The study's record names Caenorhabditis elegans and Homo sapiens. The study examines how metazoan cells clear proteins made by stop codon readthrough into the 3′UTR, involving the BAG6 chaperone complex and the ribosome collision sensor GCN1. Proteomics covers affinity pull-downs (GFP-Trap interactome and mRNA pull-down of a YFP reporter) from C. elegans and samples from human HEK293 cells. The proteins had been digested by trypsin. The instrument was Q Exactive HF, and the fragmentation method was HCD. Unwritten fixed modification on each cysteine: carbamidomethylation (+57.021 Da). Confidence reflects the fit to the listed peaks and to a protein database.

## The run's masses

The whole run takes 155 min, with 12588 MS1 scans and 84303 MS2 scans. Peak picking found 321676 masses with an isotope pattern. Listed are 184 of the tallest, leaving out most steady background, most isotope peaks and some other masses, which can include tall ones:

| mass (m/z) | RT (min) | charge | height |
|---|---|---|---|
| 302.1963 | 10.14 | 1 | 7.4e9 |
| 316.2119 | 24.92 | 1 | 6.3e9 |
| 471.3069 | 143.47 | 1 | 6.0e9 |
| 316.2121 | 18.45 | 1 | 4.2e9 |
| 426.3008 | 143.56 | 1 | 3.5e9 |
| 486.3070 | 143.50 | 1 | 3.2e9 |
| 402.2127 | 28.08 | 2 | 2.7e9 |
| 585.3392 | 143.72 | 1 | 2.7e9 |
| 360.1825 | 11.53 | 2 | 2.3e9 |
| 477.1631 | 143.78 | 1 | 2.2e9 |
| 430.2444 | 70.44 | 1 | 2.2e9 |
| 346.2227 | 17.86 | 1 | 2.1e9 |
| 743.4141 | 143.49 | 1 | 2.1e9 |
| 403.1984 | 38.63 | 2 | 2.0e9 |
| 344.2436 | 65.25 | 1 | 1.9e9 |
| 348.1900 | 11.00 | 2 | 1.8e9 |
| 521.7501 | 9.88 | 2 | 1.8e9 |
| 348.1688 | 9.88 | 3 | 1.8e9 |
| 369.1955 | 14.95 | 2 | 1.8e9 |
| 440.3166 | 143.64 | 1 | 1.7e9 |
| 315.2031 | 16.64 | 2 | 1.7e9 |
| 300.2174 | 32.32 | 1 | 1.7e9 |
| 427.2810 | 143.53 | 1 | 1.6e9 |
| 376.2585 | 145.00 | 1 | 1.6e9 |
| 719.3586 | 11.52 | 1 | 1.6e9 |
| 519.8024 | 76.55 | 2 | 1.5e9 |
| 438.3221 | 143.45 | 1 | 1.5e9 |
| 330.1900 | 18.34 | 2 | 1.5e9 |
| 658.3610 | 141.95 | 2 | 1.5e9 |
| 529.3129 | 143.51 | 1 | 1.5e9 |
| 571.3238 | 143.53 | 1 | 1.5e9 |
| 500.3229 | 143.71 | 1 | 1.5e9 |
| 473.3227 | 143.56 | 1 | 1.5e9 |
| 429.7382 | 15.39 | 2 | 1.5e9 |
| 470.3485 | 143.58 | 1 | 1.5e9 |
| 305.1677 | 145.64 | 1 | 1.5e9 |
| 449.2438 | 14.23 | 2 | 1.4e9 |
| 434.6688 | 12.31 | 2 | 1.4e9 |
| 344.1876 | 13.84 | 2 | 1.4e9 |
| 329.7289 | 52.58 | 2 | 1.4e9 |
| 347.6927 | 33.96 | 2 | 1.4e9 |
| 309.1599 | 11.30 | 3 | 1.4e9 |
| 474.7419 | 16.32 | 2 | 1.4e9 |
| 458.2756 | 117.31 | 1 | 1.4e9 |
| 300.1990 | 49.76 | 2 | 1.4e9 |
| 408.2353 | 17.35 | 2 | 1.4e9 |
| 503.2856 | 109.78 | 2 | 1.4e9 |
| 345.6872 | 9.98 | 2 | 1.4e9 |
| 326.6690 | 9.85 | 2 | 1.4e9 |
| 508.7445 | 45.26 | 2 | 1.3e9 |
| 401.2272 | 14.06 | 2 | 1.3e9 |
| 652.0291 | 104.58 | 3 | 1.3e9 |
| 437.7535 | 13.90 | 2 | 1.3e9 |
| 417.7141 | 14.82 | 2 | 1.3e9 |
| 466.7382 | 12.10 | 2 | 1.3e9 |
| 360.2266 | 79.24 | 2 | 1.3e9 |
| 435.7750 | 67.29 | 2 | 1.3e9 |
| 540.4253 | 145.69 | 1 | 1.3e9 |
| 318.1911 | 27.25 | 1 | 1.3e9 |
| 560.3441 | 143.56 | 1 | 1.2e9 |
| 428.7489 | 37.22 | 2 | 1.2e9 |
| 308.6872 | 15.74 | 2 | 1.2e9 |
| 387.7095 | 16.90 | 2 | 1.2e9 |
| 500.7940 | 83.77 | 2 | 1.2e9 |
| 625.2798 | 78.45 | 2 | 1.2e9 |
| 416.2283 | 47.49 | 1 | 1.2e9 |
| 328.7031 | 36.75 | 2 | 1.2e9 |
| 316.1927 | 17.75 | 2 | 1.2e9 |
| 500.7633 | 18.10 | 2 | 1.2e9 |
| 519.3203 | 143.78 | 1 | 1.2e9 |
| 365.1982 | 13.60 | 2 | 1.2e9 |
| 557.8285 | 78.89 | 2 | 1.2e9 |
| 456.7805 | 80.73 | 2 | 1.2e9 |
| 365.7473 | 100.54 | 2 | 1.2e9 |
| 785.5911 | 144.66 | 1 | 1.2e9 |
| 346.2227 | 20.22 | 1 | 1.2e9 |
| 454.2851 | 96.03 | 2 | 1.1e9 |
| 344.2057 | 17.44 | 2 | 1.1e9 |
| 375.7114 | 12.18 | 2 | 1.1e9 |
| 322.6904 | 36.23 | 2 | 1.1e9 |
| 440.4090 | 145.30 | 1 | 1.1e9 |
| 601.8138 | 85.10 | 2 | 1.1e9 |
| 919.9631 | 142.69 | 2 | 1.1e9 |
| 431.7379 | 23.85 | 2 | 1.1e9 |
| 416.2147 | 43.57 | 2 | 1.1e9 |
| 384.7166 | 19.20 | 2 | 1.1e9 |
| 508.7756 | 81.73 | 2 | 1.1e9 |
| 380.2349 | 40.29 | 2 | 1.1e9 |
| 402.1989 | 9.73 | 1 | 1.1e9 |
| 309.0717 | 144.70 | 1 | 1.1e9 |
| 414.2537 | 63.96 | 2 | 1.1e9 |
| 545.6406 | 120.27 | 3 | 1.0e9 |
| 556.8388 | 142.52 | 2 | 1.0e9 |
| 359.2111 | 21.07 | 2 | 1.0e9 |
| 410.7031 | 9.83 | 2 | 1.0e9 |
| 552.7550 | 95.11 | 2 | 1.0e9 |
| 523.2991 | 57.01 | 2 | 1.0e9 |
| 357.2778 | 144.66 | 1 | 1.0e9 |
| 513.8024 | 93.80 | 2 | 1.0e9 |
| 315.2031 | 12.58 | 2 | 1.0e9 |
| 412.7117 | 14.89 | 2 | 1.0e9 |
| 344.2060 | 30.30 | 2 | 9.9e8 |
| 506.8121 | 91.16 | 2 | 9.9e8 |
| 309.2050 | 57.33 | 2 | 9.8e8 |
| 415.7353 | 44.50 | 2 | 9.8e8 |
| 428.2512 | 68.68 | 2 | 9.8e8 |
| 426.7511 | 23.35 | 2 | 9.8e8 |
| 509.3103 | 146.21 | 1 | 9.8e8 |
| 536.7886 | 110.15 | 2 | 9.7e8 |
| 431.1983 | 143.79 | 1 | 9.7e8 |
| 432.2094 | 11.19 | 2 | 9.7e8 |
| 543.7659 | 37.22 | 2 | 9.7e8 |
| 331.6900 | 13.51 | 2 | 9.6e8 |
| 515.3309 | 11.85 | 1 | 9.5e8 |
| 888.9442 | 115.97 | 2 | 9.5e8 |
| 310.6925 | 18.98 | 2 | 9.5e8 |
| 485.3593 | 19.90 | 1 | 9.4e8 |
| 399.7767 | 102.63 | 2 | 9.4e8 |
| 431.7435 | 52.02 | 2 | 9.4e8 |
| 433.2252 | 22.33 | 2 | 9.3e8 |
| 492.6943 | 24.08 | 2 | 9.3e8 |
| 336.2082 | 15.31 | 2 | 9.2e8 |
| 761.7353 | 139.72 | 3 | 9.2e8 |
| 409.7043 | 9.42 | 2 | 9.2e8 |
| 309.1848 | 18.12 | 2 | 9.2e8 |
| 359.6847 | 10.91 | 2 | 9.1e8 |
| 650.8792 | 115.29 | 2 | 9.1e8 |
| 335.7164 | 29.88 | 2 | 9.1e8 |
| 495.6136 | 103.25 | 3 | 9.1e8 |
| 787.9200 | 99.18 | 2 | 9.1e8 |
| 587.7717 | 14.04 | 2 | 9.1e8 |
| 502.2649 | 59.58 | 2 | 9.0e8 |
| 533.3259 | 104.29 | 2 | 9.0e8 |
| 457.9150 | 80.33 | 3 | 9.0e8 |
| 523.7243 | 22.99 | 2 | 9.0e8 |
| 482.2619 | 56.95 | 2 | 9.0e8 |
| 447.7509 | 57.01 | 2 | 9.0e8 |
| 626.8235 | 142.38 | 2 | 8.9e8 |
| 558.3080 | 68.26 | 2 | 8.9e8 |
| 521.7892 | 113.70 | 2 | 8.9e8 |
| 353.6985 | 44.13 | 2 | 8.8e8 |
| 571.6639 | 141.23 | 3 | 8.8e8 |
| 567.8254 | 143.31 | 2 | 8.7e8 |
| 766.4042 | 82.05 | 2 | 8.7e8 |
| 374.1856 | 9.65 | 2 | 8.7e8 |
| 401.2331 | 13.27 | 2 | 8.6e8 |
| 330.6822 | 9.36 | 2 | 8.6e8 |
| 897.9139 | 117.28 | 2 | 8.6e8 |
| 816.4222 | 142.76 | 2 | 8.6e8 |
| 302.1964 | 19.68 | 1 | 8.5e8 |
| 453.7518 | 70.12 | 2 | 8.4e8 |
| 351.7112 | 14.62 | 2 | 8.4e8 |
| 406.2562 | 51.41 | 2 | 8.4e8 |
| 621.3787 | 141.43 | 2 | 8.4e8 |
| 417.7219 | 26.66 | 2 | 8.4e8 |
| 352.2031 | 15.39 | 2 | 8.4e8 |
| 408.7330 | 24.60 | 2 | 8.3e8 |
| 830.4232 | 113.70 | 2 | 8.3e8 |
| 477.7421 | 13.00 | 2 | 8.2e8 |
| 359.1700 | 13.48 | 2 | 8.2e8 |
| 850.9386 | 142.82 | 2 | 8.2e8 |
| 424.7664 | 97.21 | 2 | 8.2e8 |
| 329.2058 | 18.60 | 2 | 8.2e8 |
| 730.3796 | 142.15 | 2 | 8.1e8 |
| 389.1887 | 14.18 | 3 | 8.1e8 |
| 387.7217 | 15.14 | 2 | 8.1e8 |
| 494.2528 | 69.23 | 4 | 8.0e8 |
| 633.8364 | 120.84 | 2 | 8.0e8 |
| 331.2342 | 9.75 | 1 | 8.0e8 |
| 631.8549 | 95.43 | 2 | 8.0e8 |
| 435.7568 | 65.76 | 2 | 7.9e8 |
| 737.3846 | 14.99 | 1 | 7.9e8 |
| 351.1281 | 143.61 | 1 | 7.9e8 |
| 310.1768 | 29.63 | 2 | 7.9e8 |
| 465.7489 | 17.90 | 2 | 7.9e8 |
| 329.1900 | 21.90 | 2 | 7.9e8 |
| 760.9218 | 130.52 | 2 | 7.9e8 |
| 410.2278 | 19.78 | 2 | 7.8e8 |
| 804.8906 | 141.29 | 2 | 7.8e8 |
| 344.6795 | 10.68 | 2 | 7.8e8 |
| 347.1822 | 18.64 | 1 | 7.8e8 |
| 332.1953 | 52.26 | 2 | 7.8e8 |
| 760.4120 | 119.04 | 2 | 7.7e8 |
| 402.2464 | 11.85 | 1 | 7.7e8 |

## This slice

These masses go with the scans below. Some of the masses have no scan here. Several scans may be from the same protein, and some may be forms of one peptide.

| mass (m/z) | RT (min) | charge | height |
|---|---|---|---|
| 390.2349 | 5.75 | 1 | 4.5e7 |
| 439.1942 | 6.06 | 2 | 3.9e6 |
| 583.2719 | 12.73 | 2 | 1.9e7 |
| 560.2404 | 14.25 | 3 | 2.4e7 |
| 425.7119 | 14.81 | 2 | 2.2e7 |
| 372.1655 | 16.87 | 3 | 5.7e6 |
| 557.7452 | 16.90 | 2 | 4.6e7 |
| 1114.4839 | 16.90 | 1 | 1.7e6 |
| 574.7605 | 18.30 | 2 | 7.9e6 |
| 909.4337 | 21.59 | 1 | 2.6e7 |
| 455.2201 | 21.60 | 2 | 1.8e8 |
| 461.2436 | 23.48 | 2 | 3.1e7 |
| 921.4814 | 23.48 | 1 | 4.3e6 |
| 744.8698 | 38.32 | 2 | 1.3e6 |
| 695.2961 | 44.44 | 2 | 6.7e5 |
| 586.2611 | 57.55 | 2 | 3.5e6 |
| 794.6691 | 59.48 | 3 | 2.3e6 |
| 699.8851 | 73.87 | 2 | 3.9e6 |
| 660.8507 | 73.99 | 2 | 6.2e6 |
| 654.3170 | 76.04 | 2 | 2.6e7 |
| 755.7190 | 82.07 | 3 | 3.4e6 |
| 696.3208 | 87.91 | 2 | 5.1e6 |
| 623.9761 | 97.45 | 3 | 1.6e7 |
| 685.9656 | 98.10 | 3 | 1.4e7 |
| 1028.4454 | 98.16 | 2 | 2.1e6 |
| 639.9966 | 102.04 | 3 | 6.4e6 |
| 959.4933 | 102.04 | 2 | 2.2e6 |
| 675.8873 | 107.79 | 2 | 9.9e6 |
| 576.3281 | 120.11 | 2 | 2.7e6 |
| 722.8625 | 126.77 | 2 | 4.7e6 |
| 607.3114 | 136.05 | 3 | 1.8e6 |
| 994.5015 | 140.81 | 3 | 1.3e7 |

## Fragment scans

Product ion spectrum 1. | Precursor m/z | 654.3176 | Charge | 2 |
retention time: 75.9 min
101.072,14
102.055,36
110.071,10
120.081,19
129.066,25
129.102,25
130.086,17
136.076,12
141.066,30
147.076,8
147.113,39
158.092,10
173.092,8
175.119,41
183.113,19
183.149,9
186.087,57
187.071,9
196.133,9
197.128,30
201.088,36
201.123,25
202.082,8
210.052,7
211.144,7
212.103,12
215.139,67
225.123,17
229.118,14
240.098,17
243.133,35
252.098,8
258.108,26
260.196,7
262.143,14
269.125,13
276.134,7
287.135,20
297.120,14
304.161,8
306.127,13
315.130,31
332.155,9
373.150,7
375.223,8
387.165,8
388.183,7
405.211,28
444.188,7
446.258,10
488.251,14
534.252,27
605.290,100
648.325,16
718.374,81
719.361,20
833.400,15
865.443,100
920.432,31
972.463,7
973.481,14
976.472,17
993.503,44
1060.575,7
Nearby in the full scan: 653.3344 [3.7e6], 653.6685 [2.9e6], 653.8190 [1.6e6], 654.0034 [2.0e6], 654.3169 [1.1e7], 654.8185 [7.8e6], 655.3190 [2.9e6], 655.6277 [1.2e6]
Marked peaks: y1 175.119 | y2 304.161 | y3 405.211 | y4 534.252 | y5 605.290 | y6 718.374 | y7 865.443 | y8 993.503 | b3 186.087 | b4 315.130 | y2-NH3 287.135 | y3-NH3 388.183 | y8-NH3 976.472 | y8-H2O(2+) 488.251 | b4-H2O 297.120 | a3 158.092 | int GA 129.066 | int AE-CO 173.092 | int AE 201.088 | int EQ-H2O 240.098 | int EQ 258.108 | int QF 276.134 | imm Q 101.072 | imm E 102.055 | imm F 120.081
Potential peptides:
* GGAEQFIAETER	99%

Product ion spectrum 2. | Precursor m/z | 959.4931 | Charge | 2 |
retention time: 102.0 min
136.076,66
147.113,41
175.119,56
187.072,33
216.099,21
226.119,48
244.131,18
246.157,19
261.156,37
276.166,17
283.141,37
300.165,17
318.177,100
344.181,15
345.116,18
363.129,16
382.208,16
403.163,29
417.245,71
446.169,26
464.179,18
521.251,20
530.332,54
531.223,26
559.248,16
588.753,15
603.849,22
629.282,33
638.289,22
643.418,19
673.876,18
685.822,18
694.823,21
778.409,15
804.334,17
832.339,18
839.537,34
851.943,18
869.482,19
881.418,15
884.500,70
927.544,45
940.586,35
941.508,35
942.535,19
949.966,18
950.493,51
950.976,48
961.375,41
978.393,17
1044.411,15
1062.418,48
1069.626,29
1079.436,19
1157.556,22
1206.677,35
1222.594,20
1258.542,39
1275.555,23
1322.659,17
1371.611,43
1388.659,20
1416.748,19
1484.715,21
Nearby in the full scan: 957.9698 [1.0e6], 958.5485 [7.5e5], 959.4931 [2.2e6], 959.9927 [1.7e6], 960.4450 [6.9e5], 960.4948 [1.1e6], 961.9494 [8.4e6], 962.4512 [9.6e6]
Marked peaks: y1 147.113 | y2 261.156 | y3 318.177 | y4 417.245 | y5 530.332 | y6 643.418 | y8 839.537 | y9 940.586 | y10 1069.626 | y11 1206.677 | y11(2+) 603.849 | y14(2+) 778.409 | y15(2+) 851.943 | b2 216.099 | b8 978.393 | b9 1079.436 | b10(2+) 588.753 | b11 1275.555 | b11(2+) 638.289 | b12 1388.659 | b12(2+) 694.823 | y2-NH3 244.131 | y3-H2O 300.165 | b4-NH3 403.163 | b5-H2O 531.223 | b7-NH3 832.339 | b8-NH3 961.375 | b9-NH3 1062.418 | b11-NH3 1258.542 | b11-H2O(2+) 629.282 | b12-NH3 1371.611 | b12-H2O(2+) 685.822 | b13-NH3 1484.715 | precursor-H2O(2+) 950.493 | precursor-NH3(2+) 950.976 | int GE 187.072 | imm Y 136.076
Potential peptides:
* QSFGEYHETPVILVGNK	99%

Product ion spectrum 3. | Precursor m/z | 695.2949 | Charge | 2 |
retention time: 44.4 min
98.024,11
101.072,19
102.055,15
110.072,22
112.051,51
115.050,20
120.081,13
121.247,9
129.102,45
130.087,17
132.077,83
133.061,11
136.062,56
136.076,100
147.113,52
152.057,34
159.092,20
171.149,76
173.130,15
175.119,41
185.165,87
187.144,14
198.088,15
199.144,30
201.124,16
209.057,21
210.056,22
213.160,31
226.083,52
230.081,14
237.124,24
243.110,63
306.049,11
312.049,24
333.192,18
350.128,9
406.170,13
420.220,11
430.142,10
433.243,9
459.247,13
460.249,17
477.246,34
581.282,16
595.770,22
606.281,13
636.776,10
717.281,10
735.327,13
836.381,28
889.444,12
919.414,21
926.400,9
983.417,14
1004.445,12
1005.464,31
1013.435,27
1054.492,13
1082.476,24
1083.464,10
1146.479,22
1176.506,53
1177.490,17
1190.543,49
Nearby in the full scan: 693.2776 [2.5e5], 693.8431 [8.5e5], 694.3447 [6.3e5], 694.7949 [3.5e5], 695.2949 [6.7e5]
Marked peaks: y1 147.113 | y2 333.192 | y3 420.220 | y4 477.246 | y5 606.281 | y6 735.327 | y7 836.381 | y8 983.417 | y9 1146.479 | b2 243.110 | b3 406.170 | y1-H2O 129.102 | y1-NH3 130.087 | y8-CH4SO 919.414 | y9-CH4SO 1082.476 | b2-NH3 226.083 | imm Q 101.072 | imm E 102.055 | imm Y 136.076 | imm W 159.092
Potential peptides:
* NQYM[+15.9949]TEEGSWK with an M+1 precursor	99%

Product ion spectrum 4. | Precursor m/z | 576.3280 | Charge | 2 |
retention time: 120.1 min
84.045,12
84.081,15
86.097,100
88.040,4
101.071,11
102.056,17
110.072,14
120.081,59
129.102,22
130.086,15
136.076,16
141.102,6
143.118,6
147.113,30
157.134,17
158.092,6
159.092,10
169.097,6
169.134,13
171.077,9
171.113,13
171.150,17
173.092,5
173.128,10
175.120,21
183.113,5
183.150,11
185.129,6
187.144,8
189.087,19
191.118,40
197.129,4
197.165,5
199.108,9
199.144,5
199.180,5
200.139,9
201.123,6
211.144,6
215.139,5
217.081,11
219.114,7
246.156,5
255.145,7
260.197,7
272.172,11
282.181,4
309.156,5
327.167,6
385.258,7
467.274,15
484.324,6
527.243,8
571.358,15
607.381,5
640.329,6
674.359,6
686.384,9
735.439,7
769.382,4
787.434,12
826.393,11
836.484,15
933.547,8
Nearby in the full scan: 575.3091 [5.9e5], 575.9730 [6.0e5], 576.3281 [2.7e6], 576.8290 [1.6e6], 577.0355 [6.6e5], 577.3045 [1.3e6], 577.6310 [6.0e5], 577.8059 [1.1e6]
Marked peaks: y1 147.113 | y2 260.197 | y5 607.381 | y6 735.439 | y7 836.484 | y8 933.547 | y8(2+) 467.274 | b2 219.114 | y1-H2O 129.102 | y1-NH3 130.086 | a2 191.118 | int PTQ-H2O 309.156 | int PTQ 327.167 | imm Q-NH3 84.045 | imm K-NH3 84.081 | imm L/I 86.097 | imm Q 101.071 | imm F 120.081
Potential peptides:
* AFPTQSFLIK	99%

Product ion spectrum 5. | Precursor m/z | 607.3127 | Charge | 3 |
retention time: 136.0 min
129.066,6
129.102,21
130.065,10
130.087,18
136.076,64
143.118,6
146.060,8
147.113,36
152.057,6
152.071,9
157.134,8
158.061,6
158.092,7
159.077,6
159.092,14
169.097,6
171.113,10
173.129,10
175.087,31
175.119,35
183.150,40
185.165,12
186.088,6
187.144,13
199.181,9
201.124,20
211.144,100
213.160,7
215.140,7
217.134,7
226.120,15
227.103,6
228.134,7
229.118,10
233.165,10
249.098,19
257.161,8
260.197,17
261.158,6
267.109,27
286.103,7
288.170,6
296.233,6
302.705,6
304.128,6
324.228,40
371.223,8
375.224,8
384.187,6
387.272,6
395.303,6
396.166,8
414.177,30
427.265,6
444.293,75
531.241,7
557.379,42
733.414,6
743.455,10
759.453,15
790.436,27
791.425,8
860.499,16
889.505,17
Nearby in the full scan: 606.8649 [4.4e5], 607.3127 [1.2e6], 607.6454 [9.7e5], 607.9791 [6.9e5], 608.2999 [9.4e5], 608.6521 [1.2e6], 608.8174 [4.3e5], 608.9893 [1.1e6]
Marked peaks: y1 175.119 | y3 387.272 | y4 444.293 | y5 557.379 | y6 759.453 | y7 860.499 | b2 267.109 | b3 414.177 | b9(2+) 531.241 | y1-NH3 158.092 | y2-NH3 257.161 | y4-NH3 427.265 | b2-H2O 249.098 | b3-H2O 396.166 | int PQTG 384.187 | imm Y 136.076 | imm W 159.092
Potential peptides:
* EHFPQTGYTW[+15.9949]IGLVR	90%

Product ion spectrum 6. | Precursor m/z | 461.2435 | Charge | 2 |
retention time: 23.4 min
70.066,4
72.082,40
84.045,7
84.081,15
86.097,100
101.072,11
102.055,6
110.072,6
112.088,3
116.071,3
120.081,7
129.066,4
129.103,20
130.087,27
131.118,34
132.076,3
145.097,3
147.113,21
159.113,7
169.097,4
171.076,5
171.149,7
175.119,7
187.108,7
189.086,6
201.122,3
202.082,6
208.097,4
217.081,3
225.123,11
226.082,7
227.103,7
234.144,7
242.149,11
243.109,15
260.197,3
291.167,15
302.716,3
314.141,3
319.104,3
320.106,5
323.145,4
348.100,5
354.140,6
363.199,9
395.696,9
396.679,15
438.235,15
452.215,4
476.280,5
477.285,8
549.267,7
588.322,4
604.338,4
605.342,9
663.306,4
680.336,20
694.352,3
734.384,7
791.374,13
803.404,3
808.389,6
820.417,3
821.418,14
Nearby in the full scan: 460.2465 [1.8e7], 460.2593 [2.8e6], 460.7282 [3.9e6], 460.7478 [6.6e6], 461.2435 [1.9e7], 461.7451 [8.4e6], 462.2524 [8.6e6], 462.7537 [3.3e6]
Marked peaks: y1 147.113 | y2 234.144 | y3 291.167 | y4 438.235 | y6 680.336 | y7 808.389 | b2 242.149 | y1-H2O 129.103 | y1-NH3 130.087 | y5-NH3 549.267 | y6-NH3 663.306 | y7-NH3 791.374 | y7-H2O(2+) 395.696 | b2-NH3 225.123 | int QN 243.109 | imm Q-NH3 84.045 | imm K-NH3 84.081 | imm L/I 86.097 | imm Q 101.072 | imm F 120.081
Potential peptides:
* LQNQFGSK	99%
Looks chimeric with: VSEQLSTR/2 at m/z 460.25, with y1 175.119 | b2 187.108 | y3 363.199 | y4 476.280 | y5 604.338 | y7 820.417

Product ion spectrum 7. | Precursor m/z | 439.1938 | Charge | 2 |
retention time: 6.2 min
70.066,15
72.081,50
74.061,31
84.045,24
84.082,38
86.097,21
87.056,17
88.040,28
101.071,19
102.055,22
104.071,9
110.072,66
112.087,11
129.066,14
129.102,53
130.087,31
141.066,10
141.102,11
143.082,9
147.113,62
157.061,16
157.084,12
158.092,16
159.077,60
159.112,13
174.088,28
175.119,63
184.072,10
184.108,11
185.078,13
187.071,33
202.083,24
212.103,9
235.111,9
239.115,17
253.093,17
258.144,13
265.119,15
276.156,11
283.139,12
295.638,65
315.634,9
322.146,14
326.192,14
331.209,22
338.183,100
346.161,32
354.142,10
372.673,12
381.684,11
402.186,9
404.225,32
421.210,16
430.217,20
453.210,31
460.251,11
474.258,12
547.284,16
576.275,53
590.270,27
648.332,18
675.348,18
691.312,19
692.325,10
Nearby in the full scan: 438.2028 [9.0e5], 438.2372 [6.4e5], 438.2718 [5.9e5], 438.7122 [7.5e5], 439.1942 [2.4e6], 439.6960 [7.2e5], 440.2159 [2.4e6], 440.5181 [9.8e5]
Marked peaks: y1 175.119 | y2 338.183 | y3 453.210 | y4 590.270 | y4(2+) 295.638 | y5 691.312 | y5(2+) 346.161 | y6(2+) 381.684 | b2 187.071 | y1-NH3 158.092 | y6-H2O(2+) 372.673 | a1 88.040 | a2 159.077 | int THD 354.142 | imm T 74.061 | imm H 110.072 | imm R-NH3 112.087
Potential peptides:
* DATHDYR	99%

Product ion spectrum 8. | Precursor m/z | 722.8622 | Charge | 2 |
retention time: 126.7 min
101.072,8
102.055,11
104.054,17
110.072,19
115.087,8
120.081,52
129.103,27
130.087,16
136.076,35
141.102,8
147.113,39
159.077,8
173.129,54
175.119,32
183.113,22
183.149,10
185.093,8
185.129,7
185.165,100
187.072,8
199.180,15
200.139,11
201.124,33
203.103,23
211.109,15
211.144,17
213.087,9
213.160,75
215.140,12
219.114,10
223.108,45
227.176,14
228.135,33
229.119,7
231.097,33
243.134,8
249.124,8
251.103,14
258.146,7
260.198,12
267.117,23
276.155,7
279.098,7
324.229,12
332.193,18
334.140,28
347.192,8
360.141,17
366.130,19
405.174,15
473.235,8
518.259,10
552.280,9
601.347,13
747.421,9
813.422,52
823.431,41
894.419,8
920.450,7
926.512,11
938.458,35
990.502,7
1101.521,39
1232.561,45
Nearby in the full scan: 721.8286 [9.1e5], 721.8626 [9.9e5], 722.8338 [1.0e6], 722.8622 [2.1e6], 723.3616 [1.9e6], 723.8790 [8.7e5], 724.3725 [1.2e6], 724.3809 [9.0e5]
Marked peaks: y1 175.119 | y4 552.280 | y7 823.431 | y8 938.458 | y9 1101.521 | y10 1232.561 | b2 213.160 | y8-H2O 920.450 | a2 185.165 | imm E 102.055 | imm M 104.054 | imm F 120.081 | imm Y 136.076
Potential peptides:
* VIMYDTGLFTER	99%

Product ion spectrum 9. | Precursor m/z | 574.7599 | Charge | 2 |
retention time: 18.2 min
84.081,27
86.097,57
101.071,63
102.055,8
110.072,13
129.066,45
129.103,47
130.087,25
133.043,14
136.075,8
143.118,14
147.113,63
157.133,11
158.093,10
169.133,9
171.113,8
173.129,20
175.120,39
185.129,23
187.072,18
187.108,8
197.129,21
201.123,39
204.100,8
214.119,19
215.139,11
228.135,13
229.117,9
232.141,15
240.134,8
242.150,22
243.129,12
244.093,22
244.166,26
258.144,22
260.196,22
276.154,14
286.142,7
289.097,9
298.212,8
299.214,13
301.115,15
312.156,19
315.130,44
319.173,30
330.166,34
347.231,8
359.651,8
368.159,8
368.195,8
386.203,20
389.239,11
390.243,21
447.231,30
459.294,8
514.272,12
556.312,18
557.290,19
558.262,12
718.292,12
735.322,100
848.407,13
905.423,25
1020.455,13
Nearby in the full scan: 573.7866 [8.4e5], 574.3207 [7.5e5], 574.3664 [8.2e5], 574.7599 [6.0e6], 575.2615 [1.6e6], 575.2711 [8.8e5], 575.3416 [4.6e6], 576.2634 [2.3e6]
Marked peaks: y1 175.120 | y2 232.141 | y3 319.173 | y4 447.231 | y6 735.322 | y7 848.407 | y8 905.423 | y9 1020.455 | b2 129.066 | b3 244.093 | b4 301.115 | y1-NH3 158.093 | y5-NH3 558.262 | y6-NH3 718.292 | y6-NH3(2+) 359.651 | a2 101.071 | int GL-CO 143.118 | int GL 171.113 | int AD 187.072 | int DGL 286.142 | int CQ 289.097 | imm L/I 86.097 | imm C(cam) 133.043
Potential peptides:
* GADGLCQQSGR	99%

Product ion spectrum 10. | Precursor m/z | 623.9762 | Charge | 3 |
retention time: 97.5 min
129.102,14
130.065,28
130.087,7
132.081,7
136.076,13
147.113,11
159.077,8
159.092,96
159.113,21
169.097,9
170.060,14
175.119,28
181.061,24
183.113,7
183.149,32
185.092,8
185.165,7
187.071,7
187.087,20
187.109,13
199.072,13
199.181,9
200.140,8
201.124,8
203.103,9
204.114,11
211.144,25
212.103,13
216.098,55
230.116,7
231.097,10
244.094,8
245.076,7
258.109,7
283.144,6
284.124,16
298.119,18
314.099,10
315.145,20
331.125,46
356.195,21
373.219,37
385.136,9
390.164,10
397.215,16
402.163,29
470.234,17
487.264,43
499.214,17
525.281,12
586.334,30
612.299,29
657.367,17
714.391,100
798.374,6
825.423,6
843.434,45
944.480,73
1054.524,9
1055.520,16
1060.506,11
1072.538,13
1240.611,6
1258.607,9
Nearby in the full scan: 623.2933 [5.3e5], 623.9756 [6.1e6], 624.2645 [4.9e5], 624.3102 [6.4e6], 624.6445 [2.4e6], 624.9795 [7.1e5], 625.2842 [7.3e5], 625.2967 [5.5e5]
Marked peaks: y1 175.119 | y3 373.219 | y4 487.264 | y5 586.334 | y6 657.367 | y7 714.391 | y8 843.434 | y9 944.480 | y10 1072.538 | y11 1258.607 | b2 216.098 | b3 331.125 | b4 402.163 | b5 499.214 | b6 612.299 | b7 798.374 | y3-NH3 356.195 | y4-NH3 470.234 | y8-H2O 825.423 | y10-H2O 1054.524 | y10-NH3 1055.520 | y11-H2O 1240.611 | b2-NH3 199.072 | b3-NH3 314.099 | b4-NH3 385.136 | int DA-CO 159.077 | int AP 169.097 | int PI-CO 183.149 | int DA 187.071 | int TE-CO 203.103 | int PI 211.144 | int NP 212.103 | int QT 230.116 | int TE 231.097 | int QD 244.094 | int EGA 258.109 | int DAP 284.124 | int WQ 315.145 | int PIWQ 525.281 | imm W 159.092
Potential peptides:
* SQDAPIWQTEGAVNPTR	99%

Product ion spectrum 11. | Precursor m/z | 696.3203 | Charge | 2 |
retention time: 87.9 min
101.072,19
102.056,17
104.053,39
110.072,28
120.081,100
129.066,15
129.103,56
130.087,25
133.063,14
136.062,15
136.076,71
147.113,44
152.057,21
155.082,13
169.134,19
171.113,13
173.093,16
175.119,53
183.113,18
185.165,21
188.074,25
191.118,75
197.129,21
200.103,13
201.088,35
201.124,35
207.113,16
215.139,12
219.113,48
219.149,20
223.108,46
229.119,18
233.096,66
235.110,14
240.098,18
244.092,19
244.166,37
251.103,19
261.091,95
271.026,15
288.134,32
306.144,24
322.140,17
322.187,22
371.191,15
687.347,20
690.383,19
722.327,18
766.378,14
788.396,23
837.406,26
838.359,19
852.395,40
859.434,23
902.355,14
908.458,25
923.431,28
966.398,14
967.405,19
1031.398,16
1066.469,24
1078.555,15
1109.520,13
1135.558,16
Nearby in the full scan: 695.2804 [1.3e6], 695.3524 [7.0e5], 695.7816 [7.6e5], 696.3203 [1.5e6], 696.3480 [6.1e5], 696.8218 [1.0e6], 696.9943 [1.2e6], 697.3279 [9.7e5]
Marked peaks: y1 147.113 | y2 244.166 | y7 852.395 | y8 923.431 | b2 219.113 | b3 306.144 | y1-H2O 129.103 | y1-NH3 130.087 | y7-CH4SO 788.396 | y8-CH4SO 859.434 | y10-CH4SO 1109.520 | b3-H2O 288.134 | a2 191.118 | int SYA 322.140 | imm Q 101.072 | imm E 102.056 | imm M 104.053 | imm F 120.081 | imm Y 136.076
Potential peptides:
* AFSYAGFEM[+15.9949]QPK	99%

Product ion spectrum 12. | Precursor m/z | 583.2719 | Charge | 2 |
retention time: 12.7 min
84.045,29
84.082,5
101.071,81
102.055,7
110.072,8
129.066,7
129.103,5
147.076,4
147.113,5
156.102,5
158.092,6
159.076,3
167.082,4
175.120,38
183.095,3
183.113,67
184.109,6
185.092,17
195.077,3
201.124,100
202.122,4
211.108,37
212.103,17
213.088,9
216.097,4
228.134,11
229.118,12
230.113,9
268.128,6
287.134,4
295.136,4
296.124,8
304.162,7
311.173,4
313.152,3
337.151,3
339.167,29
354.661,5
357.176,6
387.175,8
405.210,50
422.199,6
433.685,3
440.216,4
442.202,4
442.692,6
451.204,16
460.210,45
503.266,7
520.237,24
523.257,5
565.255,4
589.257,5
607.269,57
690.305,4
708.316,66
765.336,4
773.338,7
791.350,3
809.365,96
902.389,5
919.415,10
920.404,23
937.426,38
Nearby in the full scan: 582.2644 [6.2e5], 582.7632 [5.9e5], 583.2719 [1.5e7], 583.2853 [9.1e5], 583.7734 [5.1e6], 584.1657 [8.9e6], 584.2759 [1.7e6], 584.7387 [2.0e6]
Marked peaks: y1 175.120 | y2 304.162 | y3 405.210 | y4 520.237 | y5 607.269 | y6 708.316 | y6(2+) 354.661 | y7 809.365 | y8 937.426 | b2 229.118 | b3 357.176 | y1-NH3 158.092 | y2-NH3 287.134 | y5-H2O 589.257 | y5-H2O(2+) 295.136 | y6-H2O 690.305 | y7-H2O 791.350 | y8-H2O 919.415 | y8-NH3 920.404 | y8-H2O(2+) 460.210 | b2-H2O 211.108 | b3-H2O 339.167 | b4-H2O 440.216 | a1 102.055 | a2 201.124 | int QT-H2O 212.103 | int VQ 228.134 | int QT 230.113 | imm E-H2O 84.045 | imm Q 101.071
Potential peptides:
* EVQTTSDTER	99%

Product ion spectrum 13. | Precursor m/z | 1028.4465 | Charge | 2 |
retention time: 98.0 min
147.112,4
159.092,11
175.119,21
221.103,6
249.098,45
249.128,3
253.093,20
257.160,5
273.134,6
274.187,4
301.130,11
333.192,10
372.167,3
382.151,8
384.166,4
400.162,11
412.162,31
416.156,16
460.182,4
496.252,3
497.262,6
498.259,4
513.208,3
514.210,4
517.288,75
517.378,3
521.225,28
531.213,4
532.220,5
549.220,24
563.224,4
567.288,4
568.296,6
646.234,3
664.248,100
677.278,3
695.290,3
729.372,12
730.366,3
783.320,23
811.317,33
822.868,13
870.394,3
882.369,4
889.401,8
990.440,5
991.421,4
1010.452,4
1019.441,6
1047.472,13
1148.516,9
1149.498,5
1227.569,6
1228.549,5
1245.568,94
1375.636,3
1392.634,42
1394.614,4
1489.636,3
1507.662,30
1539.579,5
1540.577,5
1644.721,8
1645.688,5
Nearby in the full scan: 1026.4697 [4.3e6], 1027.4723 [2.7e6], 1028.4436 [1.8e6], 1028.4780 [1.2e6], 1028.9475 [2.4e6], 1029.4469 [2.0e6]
Marked peaks: y1 175.119 | y2 274.187 | y4 517.288 | y6 729.372 | y7 889.401 | y8 990.440 | y9 1047.472 | y10 1148.516 | y11 1245.568 | y12 1392.634 | y13 1507.662 | y14 1644.721 | y14(2+) 822.868 | b2 249.098 | b3 412.162 | b4 549.220 | b5 664.248 | b6 811.317 | y2-NH3 257.160 | y11-NH3 1228.549 | b4-H2O 531.213 | b5-H2O 646.234 | a2 221.103 | a3 384.166 | a4 521.225 | a6 783.320 | precursor-H2O(2+) 1019.441 | int HD 253.093 | int HY-CO 273.134 | int HY 301.130 | int HDF 400.162 | int YHD 416.156 | int YHDF 563.224 | imm W 159.092
Potential peptides:
* [-17.0265]-QHYHDFPTGTCPDGWVR	99%

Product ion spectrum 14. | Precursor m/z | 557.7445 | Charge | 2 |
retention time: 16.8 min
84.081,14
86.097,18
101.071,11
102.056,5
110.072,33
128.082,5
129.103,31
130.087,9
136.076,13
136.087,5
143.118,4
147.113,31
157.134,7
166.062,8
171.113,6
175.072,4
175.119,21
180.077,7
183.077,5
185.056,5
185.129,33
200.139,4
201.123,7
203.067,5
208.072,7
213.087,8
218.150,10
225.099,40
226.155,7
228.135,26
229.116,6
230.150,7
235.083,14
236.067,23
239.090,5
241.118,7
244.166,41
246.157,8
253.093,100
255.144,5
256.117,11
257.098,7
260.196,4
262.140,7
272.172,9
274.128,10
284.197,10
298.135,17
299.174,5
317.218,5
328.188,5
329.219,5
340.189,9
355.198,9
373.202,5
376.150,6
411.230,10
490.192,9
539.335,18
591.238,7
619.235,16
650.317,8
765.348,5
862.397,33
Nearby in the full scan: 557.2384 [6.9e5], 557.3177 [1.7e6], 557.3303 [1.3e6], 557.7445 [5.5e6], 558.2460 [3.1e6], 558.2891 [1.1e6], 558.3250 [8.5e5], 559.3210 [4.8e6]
Marked peaks: y1 147.113 | y2 244.166 | y3 373.202 | y5 650.317 | y6 765.348 | y7 862.397 | b2 253.093 | y1-H2O 129.103 | y1-NH3 130.087 | y2-H2O 226.155 | y3-H2O 355.198 | b2-H2O 235.083 | a2 225.099 | int PD 213.087 | int PDY 376.150 | int PDYN 490.192 | int PDYNE 619.235 | imm K-NH3 84.081 | imm E 102.056 | imm H 110.072 | imm Y 136.076
Potential peptides:
* DHPDYNEPK	99%

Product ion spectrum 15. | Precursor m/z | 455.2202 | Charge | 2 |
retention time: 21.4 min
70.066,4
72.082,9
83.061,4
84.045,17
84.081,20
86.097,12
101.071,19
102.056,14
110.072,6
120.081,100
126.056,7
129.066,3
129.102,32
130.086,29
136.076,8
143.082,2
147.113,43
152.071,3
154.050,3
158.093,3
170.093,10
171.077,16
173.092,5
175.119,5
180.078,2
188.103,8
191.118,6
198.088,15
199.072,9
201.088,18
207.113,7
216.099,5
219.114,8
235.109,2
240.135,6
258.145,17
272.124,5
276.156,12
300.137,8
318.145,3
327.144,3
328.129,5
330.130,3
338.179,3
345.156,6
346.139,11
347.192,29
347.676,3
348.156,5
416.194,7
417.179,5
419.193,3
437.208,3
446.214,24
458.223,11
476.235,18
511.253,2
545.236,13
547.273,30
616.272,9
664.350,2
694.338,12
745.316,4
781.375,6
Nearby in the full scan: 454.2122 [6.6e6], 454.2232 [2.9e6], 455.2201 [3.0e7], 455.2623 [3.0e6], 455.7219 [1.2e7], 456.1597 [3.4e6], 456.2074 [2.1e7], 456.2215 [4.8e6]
Marked peaks: y1 147.113 | y2 276.156 | y3 347.192 | y4 476.235 | y5 547.273 | y6 694.338 | y6(2+) 347.676 | y7 781.375 | b2 216.099 | y1-H2O 129.102 | y1-NH3 130.086 | y2-H2O 258.145 | y4-H2O 458.223 | b2-H2O 198.088 | b2-NH3 199.072 | b3-H2O 345.156 | b3-NH3 346.139 | b4-H2O 416.194 | b4-NH3 417.179 | b5-H2O 545.236 | b6-H2O 616.272 | b7-H2O 745.316 | a1 101.071 | a2 188.103 | precursor-H2O(2+) 446.214 | int AE-CO 173.092 | int FA-CO 191.118 | int AE 201.088 | int SF-CO 207.113 | int FA 219.114 | int SF 235.109 | int AEA 272.124 | int EAE 330.130 | int FAE 348.156 | int FAEA 419.193 | imm E-H2O 84.045 | imm K-NH3 84.081 | imm E 102.056 | imm F 120.081
Potential peptides:
* QSFAEAEK	99%

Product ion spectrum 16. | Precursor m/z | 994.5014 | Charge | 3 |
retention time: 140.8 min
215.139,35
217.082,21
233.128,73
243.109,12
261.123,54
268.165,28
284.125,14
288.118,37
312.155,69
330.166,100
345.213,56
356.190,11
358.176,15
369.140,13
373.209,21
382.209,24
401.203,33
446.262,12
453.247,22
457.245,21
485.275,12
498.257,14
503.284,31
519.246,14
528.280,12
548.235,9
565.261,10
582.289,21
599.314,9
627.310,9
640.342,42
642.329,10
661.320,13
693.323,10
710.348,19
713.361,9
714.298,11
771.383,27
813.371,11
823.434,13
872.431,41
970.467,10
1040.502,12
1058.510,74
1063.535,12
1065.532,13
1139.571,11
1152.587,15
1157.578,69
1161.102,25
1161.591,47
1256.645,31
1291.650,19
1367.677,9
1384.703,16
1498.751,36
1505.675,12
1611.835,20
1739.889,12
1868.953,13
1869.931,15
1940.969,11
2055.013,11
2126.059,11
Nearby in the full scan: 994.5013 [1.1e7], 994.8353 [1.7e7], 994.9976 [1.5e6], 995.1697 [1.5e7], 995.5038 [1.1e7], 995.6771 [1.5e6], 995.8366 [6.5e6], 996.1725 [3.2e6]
Marked peaks: y3 345.213 | y4 446.262 | y5 503.284 | y6 640.342 | y7 771.383 | y8 872.431 | y9 1058.510 | y10 1157.578 | y11 1256.645 | y12 1384.703 | y13 1498.751 | y14 1611.835 | y15 1739.889 | b2 215.139 | b3 330.166 | b4 401.203 | b5 498.257 | b6 661.320 | b25(2+) 1367.677 | y5-H2O 485.275 | y9-H2O 1040.502 | y10-H2O 1139.571 | y21-NH3(2+) 1152.587 | b3-H2O 312.155 | a4 373.209 | int TD 217.082 | int PY-CO 233.128 | int NQ 243.109 | int PY 261.123 | int PVA 268.165 | int DAP 284.125 | int TDA 288.118 | int QLN 356.190 | int PYP 358.176 | int PVAN 382.209 | int PVANA 453.247 | int PYPV 457.245 | int PYPVA 528.280 | int PVANAE 582.289 | int PYPVAN 642.329
Potential peptides:
* ITDAPYPVANAEQLNQVVWTMHGTPTK	99%

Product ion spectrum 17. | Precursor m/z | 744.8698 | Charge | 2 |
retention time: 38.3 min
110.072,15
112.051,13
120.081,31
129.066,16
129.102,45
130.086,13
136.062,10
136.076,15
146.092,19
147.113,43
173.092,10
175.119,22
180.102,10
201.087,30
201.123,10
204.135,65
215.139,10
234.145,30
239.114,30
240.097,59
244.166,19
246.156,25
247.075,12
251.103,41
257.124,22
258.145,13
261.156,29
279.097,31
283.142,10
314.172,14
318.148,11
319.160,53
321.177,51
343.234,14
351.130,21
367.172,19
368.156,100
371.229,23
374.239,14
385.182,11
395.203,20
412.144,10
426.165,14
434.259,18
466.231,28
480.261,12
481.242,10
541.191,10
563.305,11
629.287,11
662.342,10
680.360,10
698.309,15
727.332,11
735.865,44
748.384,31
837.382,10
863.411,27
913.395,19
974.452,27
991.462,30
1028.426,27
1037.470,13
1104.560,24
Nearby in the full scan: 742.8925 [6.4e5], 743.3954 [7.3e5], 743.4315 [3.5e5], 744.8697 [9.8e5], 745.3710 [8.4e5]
Marked peaks: y1 147.113 | y2 234.145 | y3 321.177 | y4 434.259 | y5 563.305 | y8 748.384 | y9 863.411 | y10 991.462 | y11 1104.560 | b2 257.124 | b3 385.182 | y1-H2O 129.102 | y1-NH3 130.086 | y10-NH3 974.452 | b2-H2O 239.114 | b2-NH3 240.097 | b3-H2O 367.172 | b3-NH3 368.156 | b4-H2O 480.261 | b4-NH3 481.242 | b8-H2O 837.382 | b10-H2O 1037.470 | precursor-H2O(2+) 735.865 | int GA 129.066 | int IS 201.123
Potential peptides:
* QQQIQDGGAEISSK	99%
Looks chimeric with: AELM[+15.9949]DSQTSDYGR/2 at m/z 744.82, with y1 175.119 | b2 201.087 | b3 314.172 | y3 395.203 | y6 698.309 | y8 913.395 | y9 1028.426

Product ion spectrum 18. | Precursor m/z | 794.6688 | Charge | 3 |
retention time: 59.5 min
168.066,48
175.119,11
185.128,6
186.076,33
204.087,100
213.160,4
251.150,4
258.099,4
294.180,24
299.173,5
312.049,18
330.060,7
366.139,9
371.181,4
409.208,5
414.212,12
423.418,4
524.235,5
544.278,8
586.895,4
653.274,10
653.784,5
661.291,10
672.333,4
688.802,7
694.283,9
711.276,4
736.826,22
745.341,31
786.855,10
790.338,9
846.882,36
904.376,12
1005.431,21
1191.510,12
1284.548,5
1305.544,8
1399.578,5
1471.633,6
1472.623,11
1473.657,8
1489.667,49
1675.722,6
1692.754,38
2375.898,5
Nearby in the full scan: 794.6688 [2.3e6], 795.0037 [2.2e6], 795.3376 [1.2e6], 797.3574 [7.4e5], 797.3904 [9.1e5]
Marked peaks: y2 294.180 | y3 409.208 | y4 524.235 | y5 661.291 | y6 790.338 | y7 904.376 | y8 1005.431 | y9 1191.510 | y10 1305.544 | y10(2+) 653.274 | y11(2+) 688.802 | b2 185.128 | b3 299.173 | ox HexNAc-2H2O 168.066 | ox HexNAc-H2O 186.076 | ox HexNAc 204.087 | ox HexHexNAc 366.139 | Y0(2+) 745.341 | Y1(2+) 846.882 | Y0 1489.667 | Y1 1692.754
Potential peptides:
* IAN[+892.3172]WTNEHDDFK	90%

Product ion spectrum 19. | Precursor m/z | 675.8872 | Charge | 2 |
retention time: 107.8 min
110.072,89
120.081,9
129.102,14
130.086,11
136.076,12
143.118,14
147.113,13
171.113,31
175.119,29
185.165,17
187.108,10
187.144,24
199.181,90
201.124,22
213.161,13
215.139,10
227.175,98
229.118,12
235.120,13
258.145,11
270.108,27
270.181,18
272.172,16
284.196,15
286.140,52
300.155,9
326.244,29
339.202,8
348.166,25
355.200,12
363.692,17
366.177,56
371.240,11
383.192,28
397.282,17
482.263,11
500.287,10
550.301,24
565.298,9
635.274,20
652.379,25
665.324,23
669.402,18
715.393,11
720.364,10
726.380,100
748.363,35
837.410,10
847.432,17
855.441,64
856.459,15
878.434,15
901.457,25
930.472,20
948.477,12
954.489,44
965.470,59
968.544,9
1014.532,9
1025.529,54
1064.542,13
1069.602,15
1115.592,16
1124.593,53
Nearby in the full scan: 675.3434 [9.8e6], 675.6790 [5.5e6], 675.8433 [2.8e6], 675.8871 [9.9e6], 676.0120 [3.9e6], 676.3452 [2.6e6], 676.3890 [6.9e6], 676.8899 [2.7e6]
Marked peaks: y1 175.119 | y2 272.172 | y3 371.240 | y4 500.287 | y6 726.380 | y6(2+) 363.692 | y8 954.489 | y9 1025.529 | y10 1124.593 | b2 227.175 | b3 326.244 | b4 397.282 | y7-H2O 837.410 | a2 199.181 | int VAV 270.181 | int IVA 284.196 | int AVE 300.155
Potential peptides:
* LIVAVEPEEVPR	99%

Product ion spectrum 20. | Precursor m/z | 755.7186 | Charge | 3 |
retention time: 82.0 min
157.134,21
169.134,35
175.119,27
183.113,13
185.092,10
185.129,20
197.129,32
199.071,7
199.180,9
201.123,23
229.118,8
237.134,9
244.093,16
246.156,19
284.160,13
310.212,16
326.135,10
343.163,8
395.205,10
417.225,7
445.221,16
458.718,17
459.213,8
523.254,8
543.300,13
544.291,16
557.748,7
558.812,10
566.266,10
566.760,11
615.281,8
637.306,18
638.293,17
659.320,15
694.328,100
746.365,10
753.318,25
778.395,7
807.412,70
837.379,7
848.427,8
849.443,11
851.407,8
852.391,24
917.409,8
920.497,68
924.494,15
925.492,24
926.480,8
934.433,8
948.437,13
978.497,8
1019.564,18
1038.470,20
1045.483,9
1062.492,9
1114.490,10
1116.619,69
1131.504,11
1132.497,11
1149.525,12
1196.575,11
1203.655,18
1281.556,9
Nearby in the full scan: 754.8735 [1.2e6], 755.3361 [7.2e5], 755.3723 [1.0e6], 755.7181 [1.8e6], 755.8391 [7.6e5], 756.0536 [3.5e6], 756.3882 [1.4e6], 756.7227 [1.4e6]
Marked peaks: y1 175.119 | y3 395.205 | y5 637.306 | y6 694.328 | y7 807.412 | y8 920.497 | y9 1019.564 | y10 1116.619 | y10(2+) 558.812 | y11 1203.655 | b9 934.433 | b10 1062.492 | b11 1149.525 | b4-NH3 445.221 | b5-H2O 543.300 | b5-NH3 544.291 | b6-NH3 659.320 | b9-NH3 917.409 | b9-H2O(2+) 458.718 | b9-NH3(2+) 459.213 | b11-NH3 1132.497 | b11-H2O(2+) 566.266 | b11-NH3(2+) 566.760 | b12-NH3(2+) 615.281 | int PV-CO 169.134 | int SP 185.092 | int PV 197.129 | int HV 237.134 | int SPV 284.160 | int PVL 310.212
Potential peptides:
* QPHVVDSNGQSPVLIGNQGYR	99%

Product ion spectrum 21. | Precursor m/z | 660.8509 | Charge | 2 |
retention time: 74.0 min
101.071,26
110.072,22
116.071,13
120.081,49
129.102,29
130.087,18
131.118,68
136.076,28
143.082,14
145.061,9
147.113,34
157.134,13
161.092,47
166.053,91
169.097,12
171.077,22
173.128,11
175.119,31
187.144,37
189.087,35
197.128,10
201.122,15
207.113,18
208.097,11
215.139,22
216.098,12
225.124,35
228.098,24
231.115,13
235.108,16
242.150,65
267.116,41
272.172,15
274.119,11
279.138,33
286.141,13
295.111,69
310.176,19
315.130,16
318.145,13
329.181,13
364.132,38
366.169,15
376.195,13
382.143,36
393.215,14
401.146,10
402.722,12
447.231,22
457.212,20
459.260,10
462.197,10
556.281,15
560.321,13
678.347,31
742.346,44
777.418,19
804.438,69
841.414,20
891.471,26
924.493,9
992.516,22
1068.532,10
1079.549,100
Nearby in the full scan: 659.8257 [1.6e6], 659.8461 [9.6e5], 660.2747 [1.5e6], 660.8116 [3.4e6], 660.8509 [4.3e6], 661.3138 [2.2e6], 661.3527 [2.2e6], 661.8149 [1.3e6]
Marked peaks: y1 175.119 | y3 376.195 | y4 447.231 | y5 560.321 | y7 804.438 | y7(2+) 402.722 | y8 891.471 | y9 992.516 | y10 1079.549 | b2 242.150 | b3 329.181 | b2-NH3 225.124 | int TSP 286.141 | imm Q 101.071 | imm F 120.081
Potential peptides:
* LQSTSPFLASNR	99%
Looks chimeric with: TSGSFVGEVM[+15.9949]YK/2 at m/z 660.81, with y1 147.113 | b2 189.087 | y2 310.176 | y3 457.212 | y4 556.281 | y6 742.346 | y7 841.414

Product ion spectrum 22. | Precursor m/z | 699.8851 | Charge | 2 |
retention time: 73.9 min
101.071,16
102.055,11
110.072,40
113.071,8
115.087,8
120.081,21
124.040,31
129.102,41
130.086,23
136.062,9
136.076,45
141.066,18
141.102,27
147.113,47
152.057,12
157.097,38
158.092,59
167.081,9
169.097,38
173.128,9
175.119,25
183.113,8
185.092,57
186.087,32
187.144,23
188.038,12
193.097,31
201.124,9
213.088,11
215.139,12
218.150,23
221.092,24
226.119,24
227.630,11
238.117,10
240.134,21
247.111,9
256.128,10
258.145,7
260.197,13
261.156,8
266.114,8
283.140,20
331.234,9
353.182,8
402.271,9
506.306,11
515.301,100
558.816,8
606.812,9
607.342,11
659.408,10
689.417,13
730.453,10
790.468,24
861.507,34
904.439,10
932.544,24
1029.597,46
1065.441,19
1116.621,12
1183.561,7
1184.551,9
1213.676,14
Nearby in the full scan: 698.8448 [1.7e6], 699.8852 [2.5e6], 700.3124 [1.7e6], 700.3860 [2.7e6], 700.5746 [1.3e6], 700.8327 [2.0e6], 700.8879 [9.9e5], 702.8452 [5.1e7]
Marked peaks: y1 147.113 | y2 218.150 | y3 331.234 | y4 402.271 | y7 689.417 | y8 790.468 | y9 861.507 | y10 932.544 | y11 1029.597 | y11(2+) 515.301 | y12 1116.621 | y12(2+) 558.816 | y13 1213.676 | y13(2+) 607.342 | b2 186.087 | b3 283.140 | y1-H2O 129.102 | y1-NH3 130.086 | y2-NH3 201.124 | b3-NH3 266.114 | a2 158.092 | int APS-H2O 238.117 | int PAA 240.134 | int APS 256.128 | int APSP 353.182
Potential peptides:
* NAPSPAATSSLAIAK	99%

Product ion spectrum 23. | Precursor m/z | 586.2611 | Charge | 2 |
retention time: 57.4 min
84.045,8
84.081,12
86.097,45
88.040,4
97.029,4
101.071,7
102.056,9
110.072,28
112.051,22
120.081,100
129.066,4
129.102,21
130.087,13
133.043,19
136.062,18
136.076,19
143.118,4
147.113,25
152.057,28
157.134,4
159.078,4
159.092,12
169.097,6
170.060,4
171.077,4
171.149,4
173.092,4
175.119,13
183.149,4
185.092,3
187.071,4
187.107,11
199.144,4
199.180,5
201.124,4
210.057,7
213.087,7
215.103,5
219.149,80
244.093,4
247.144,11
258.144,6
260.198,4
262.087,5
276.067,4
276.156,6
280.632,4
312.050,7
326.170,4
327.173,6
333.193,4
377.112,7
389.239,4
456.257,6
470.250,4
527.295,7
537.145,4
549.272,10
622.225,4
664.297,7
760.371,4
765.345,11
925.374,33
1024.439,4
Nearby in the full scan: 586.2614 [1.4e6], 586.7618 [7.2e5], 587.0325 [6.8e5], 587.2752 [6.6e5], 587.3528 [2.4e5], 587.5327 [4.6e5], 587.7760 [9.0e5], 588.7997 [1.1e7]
Marked peaks: y1 147.113 | y2 276.156 | y3 389.239 | y4 549.272 | y5 664.297 | y6 765.345 | y7 925.374 | y8 1024.439 | b2 247.144 | y1-H2O 129.102 | y1-NH3 130.087 | y2-H2O 258.144 | a2 219.149 | int CT 262.087 | int DC 276.067 | int CTD 377.112 | int CTDC 537.145 | imm E-H2O 84.045 | imm K-NH3 84.081 | imm L/I 86.097 | imm D 88.040 | imm E 102.056 | imm F 120.081 | imm C(cam) 133.043
Potential peptides:
* FVCTDCLEK	99%

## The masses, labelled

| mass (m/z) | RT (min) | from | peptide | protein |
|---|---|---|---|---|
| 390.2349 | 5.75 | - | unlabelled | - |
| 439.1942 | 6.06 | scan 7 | DATHDYR | apl-1 |
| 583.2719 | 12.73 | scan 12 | EVQTTSDTER | drr-1 |
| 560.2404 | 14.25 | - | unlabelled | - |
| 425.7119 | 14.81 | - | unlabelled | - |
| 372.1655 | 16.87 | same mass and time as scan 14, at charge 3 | DHPDYNEPK | igcm-3 |
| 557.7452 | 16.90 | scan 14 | DHPDYNEPK | igcm-3 |
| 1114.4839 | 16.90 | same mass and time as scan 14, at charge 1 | DHPDYNEPK | igcm-3 |
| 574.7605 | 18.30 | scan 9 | GADGLCQQSGR | igcm-3 |
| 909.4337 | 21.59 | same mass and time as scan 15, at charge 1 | QSFAEAEK | clec-266 |
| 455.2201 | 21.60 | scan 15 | QSFAEAEK | clec-266 |
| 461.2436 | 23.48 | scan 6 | LQNQFGSK | igcm-3 |
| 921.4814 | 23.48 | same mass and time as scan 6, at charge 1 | LQNQFGSK | igcm-3 |
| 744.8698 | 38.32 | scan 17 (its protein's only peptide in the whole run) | QQQIQDGGAEISSK | dab-1 (rests on one peptide) |
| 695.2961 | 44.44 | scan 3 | NQYM[+15.9949]TEEGSWK with an M+1 precursor | apl-1 |
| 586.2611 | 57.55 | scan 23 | FVCTDCLEK | igcm-3 |
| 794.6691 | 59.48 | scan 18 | IAN[+892.3172]WTNEHDDFK | apl-1 |
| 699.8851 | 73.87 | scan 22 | NAPSPAATSSLAIAK | Y45G12B.3 |
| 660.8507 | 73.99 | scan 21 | LQSTSPFLASNR | igcm-3 |
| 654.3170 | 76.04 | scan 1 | GGAEQFIAETER | cct-7 |
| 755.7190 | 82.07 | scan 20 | QPHVVDSNGQSPVLIGNQGYR | igcm-3 |
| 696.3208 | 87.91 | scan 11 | AFSYAGFEM[+15.9949]QPK | cct-7 |
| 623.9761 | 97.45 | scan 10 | SQDAPIWQTEGAVNPTR | clec-266 |
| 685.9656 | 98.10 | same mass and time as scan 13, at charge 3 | [-17.0265]-QHYHDFPTGTCPDGWVR | clec-266 |
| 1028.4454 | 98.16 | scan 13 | [-17.0265]-QHYHDFPTGTCPDGWVR | clec-266 |
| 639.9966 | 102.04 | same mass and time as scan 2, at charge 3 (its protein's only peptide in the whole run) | QSFGEYHETPVILVGNK | miro-1 (rests on one peptide) |
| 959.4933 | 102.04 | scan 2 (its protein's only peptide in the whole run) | QSFGEYHETPVILVGNK | miro-1 (rests on one peptide) |
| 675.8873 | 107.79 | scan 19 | LIVAVEPEEVPR | Y45G12B.3 |
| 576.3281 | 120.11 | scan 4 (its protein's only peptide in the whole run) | AFPTQSFLIK | die-1 (rests on one peptide) |
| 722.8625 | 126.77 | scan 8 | VIMYDTGLFTER | MOSC domain-containing protein (U4PC34) |
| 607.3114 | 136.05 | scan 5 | EHFPQTGYTW[+15.9949]IGLVR | clec-266 |
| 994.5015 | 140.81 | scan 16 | ITDAPYPVANAEQLNQVVWTMHGTPTK | igcm-3 |

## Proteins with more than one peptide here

- Scans 1 and 11: 2 peptides of T-complex protein 1 subunit eta (cct-7, Q9TZS5). These scans cover residues 217-228 and 374-385 of its 535 residues.
- Scans 3, 7 and 18: 3 peptides of Amyloid-beta-like protein (apl-1, Q10651). These scans cover residues 46-56, 247-258 and 344-350 of its 686 residues.
- Scans 5, 10, 13 and 15: 4 peptides of C-type lectin domain-containing protein (clec-266, H2KZ07). These scans cover residues 84-100, 113-120, 143-157 and 164-180 of its 248 residues.
- Scans 6, 9, 14, 16, 20, 21 and 23: 7 peptides of Ig-like domain-containing protein (igcm-3, A7LPD6). These scans cover residues 30-56, 72-80, 145-165, 173-183, 264-275, 477-484 and 535-543 of its 591 residues.
- Scans 19 and 22: 2 peptides of L-2-hydroxyglutarate dehydrogenase, mitochondrial (Y45G12B.3, Q9N4Z0). These scans cover residues 114-125 and 407-421 of its 433 residues.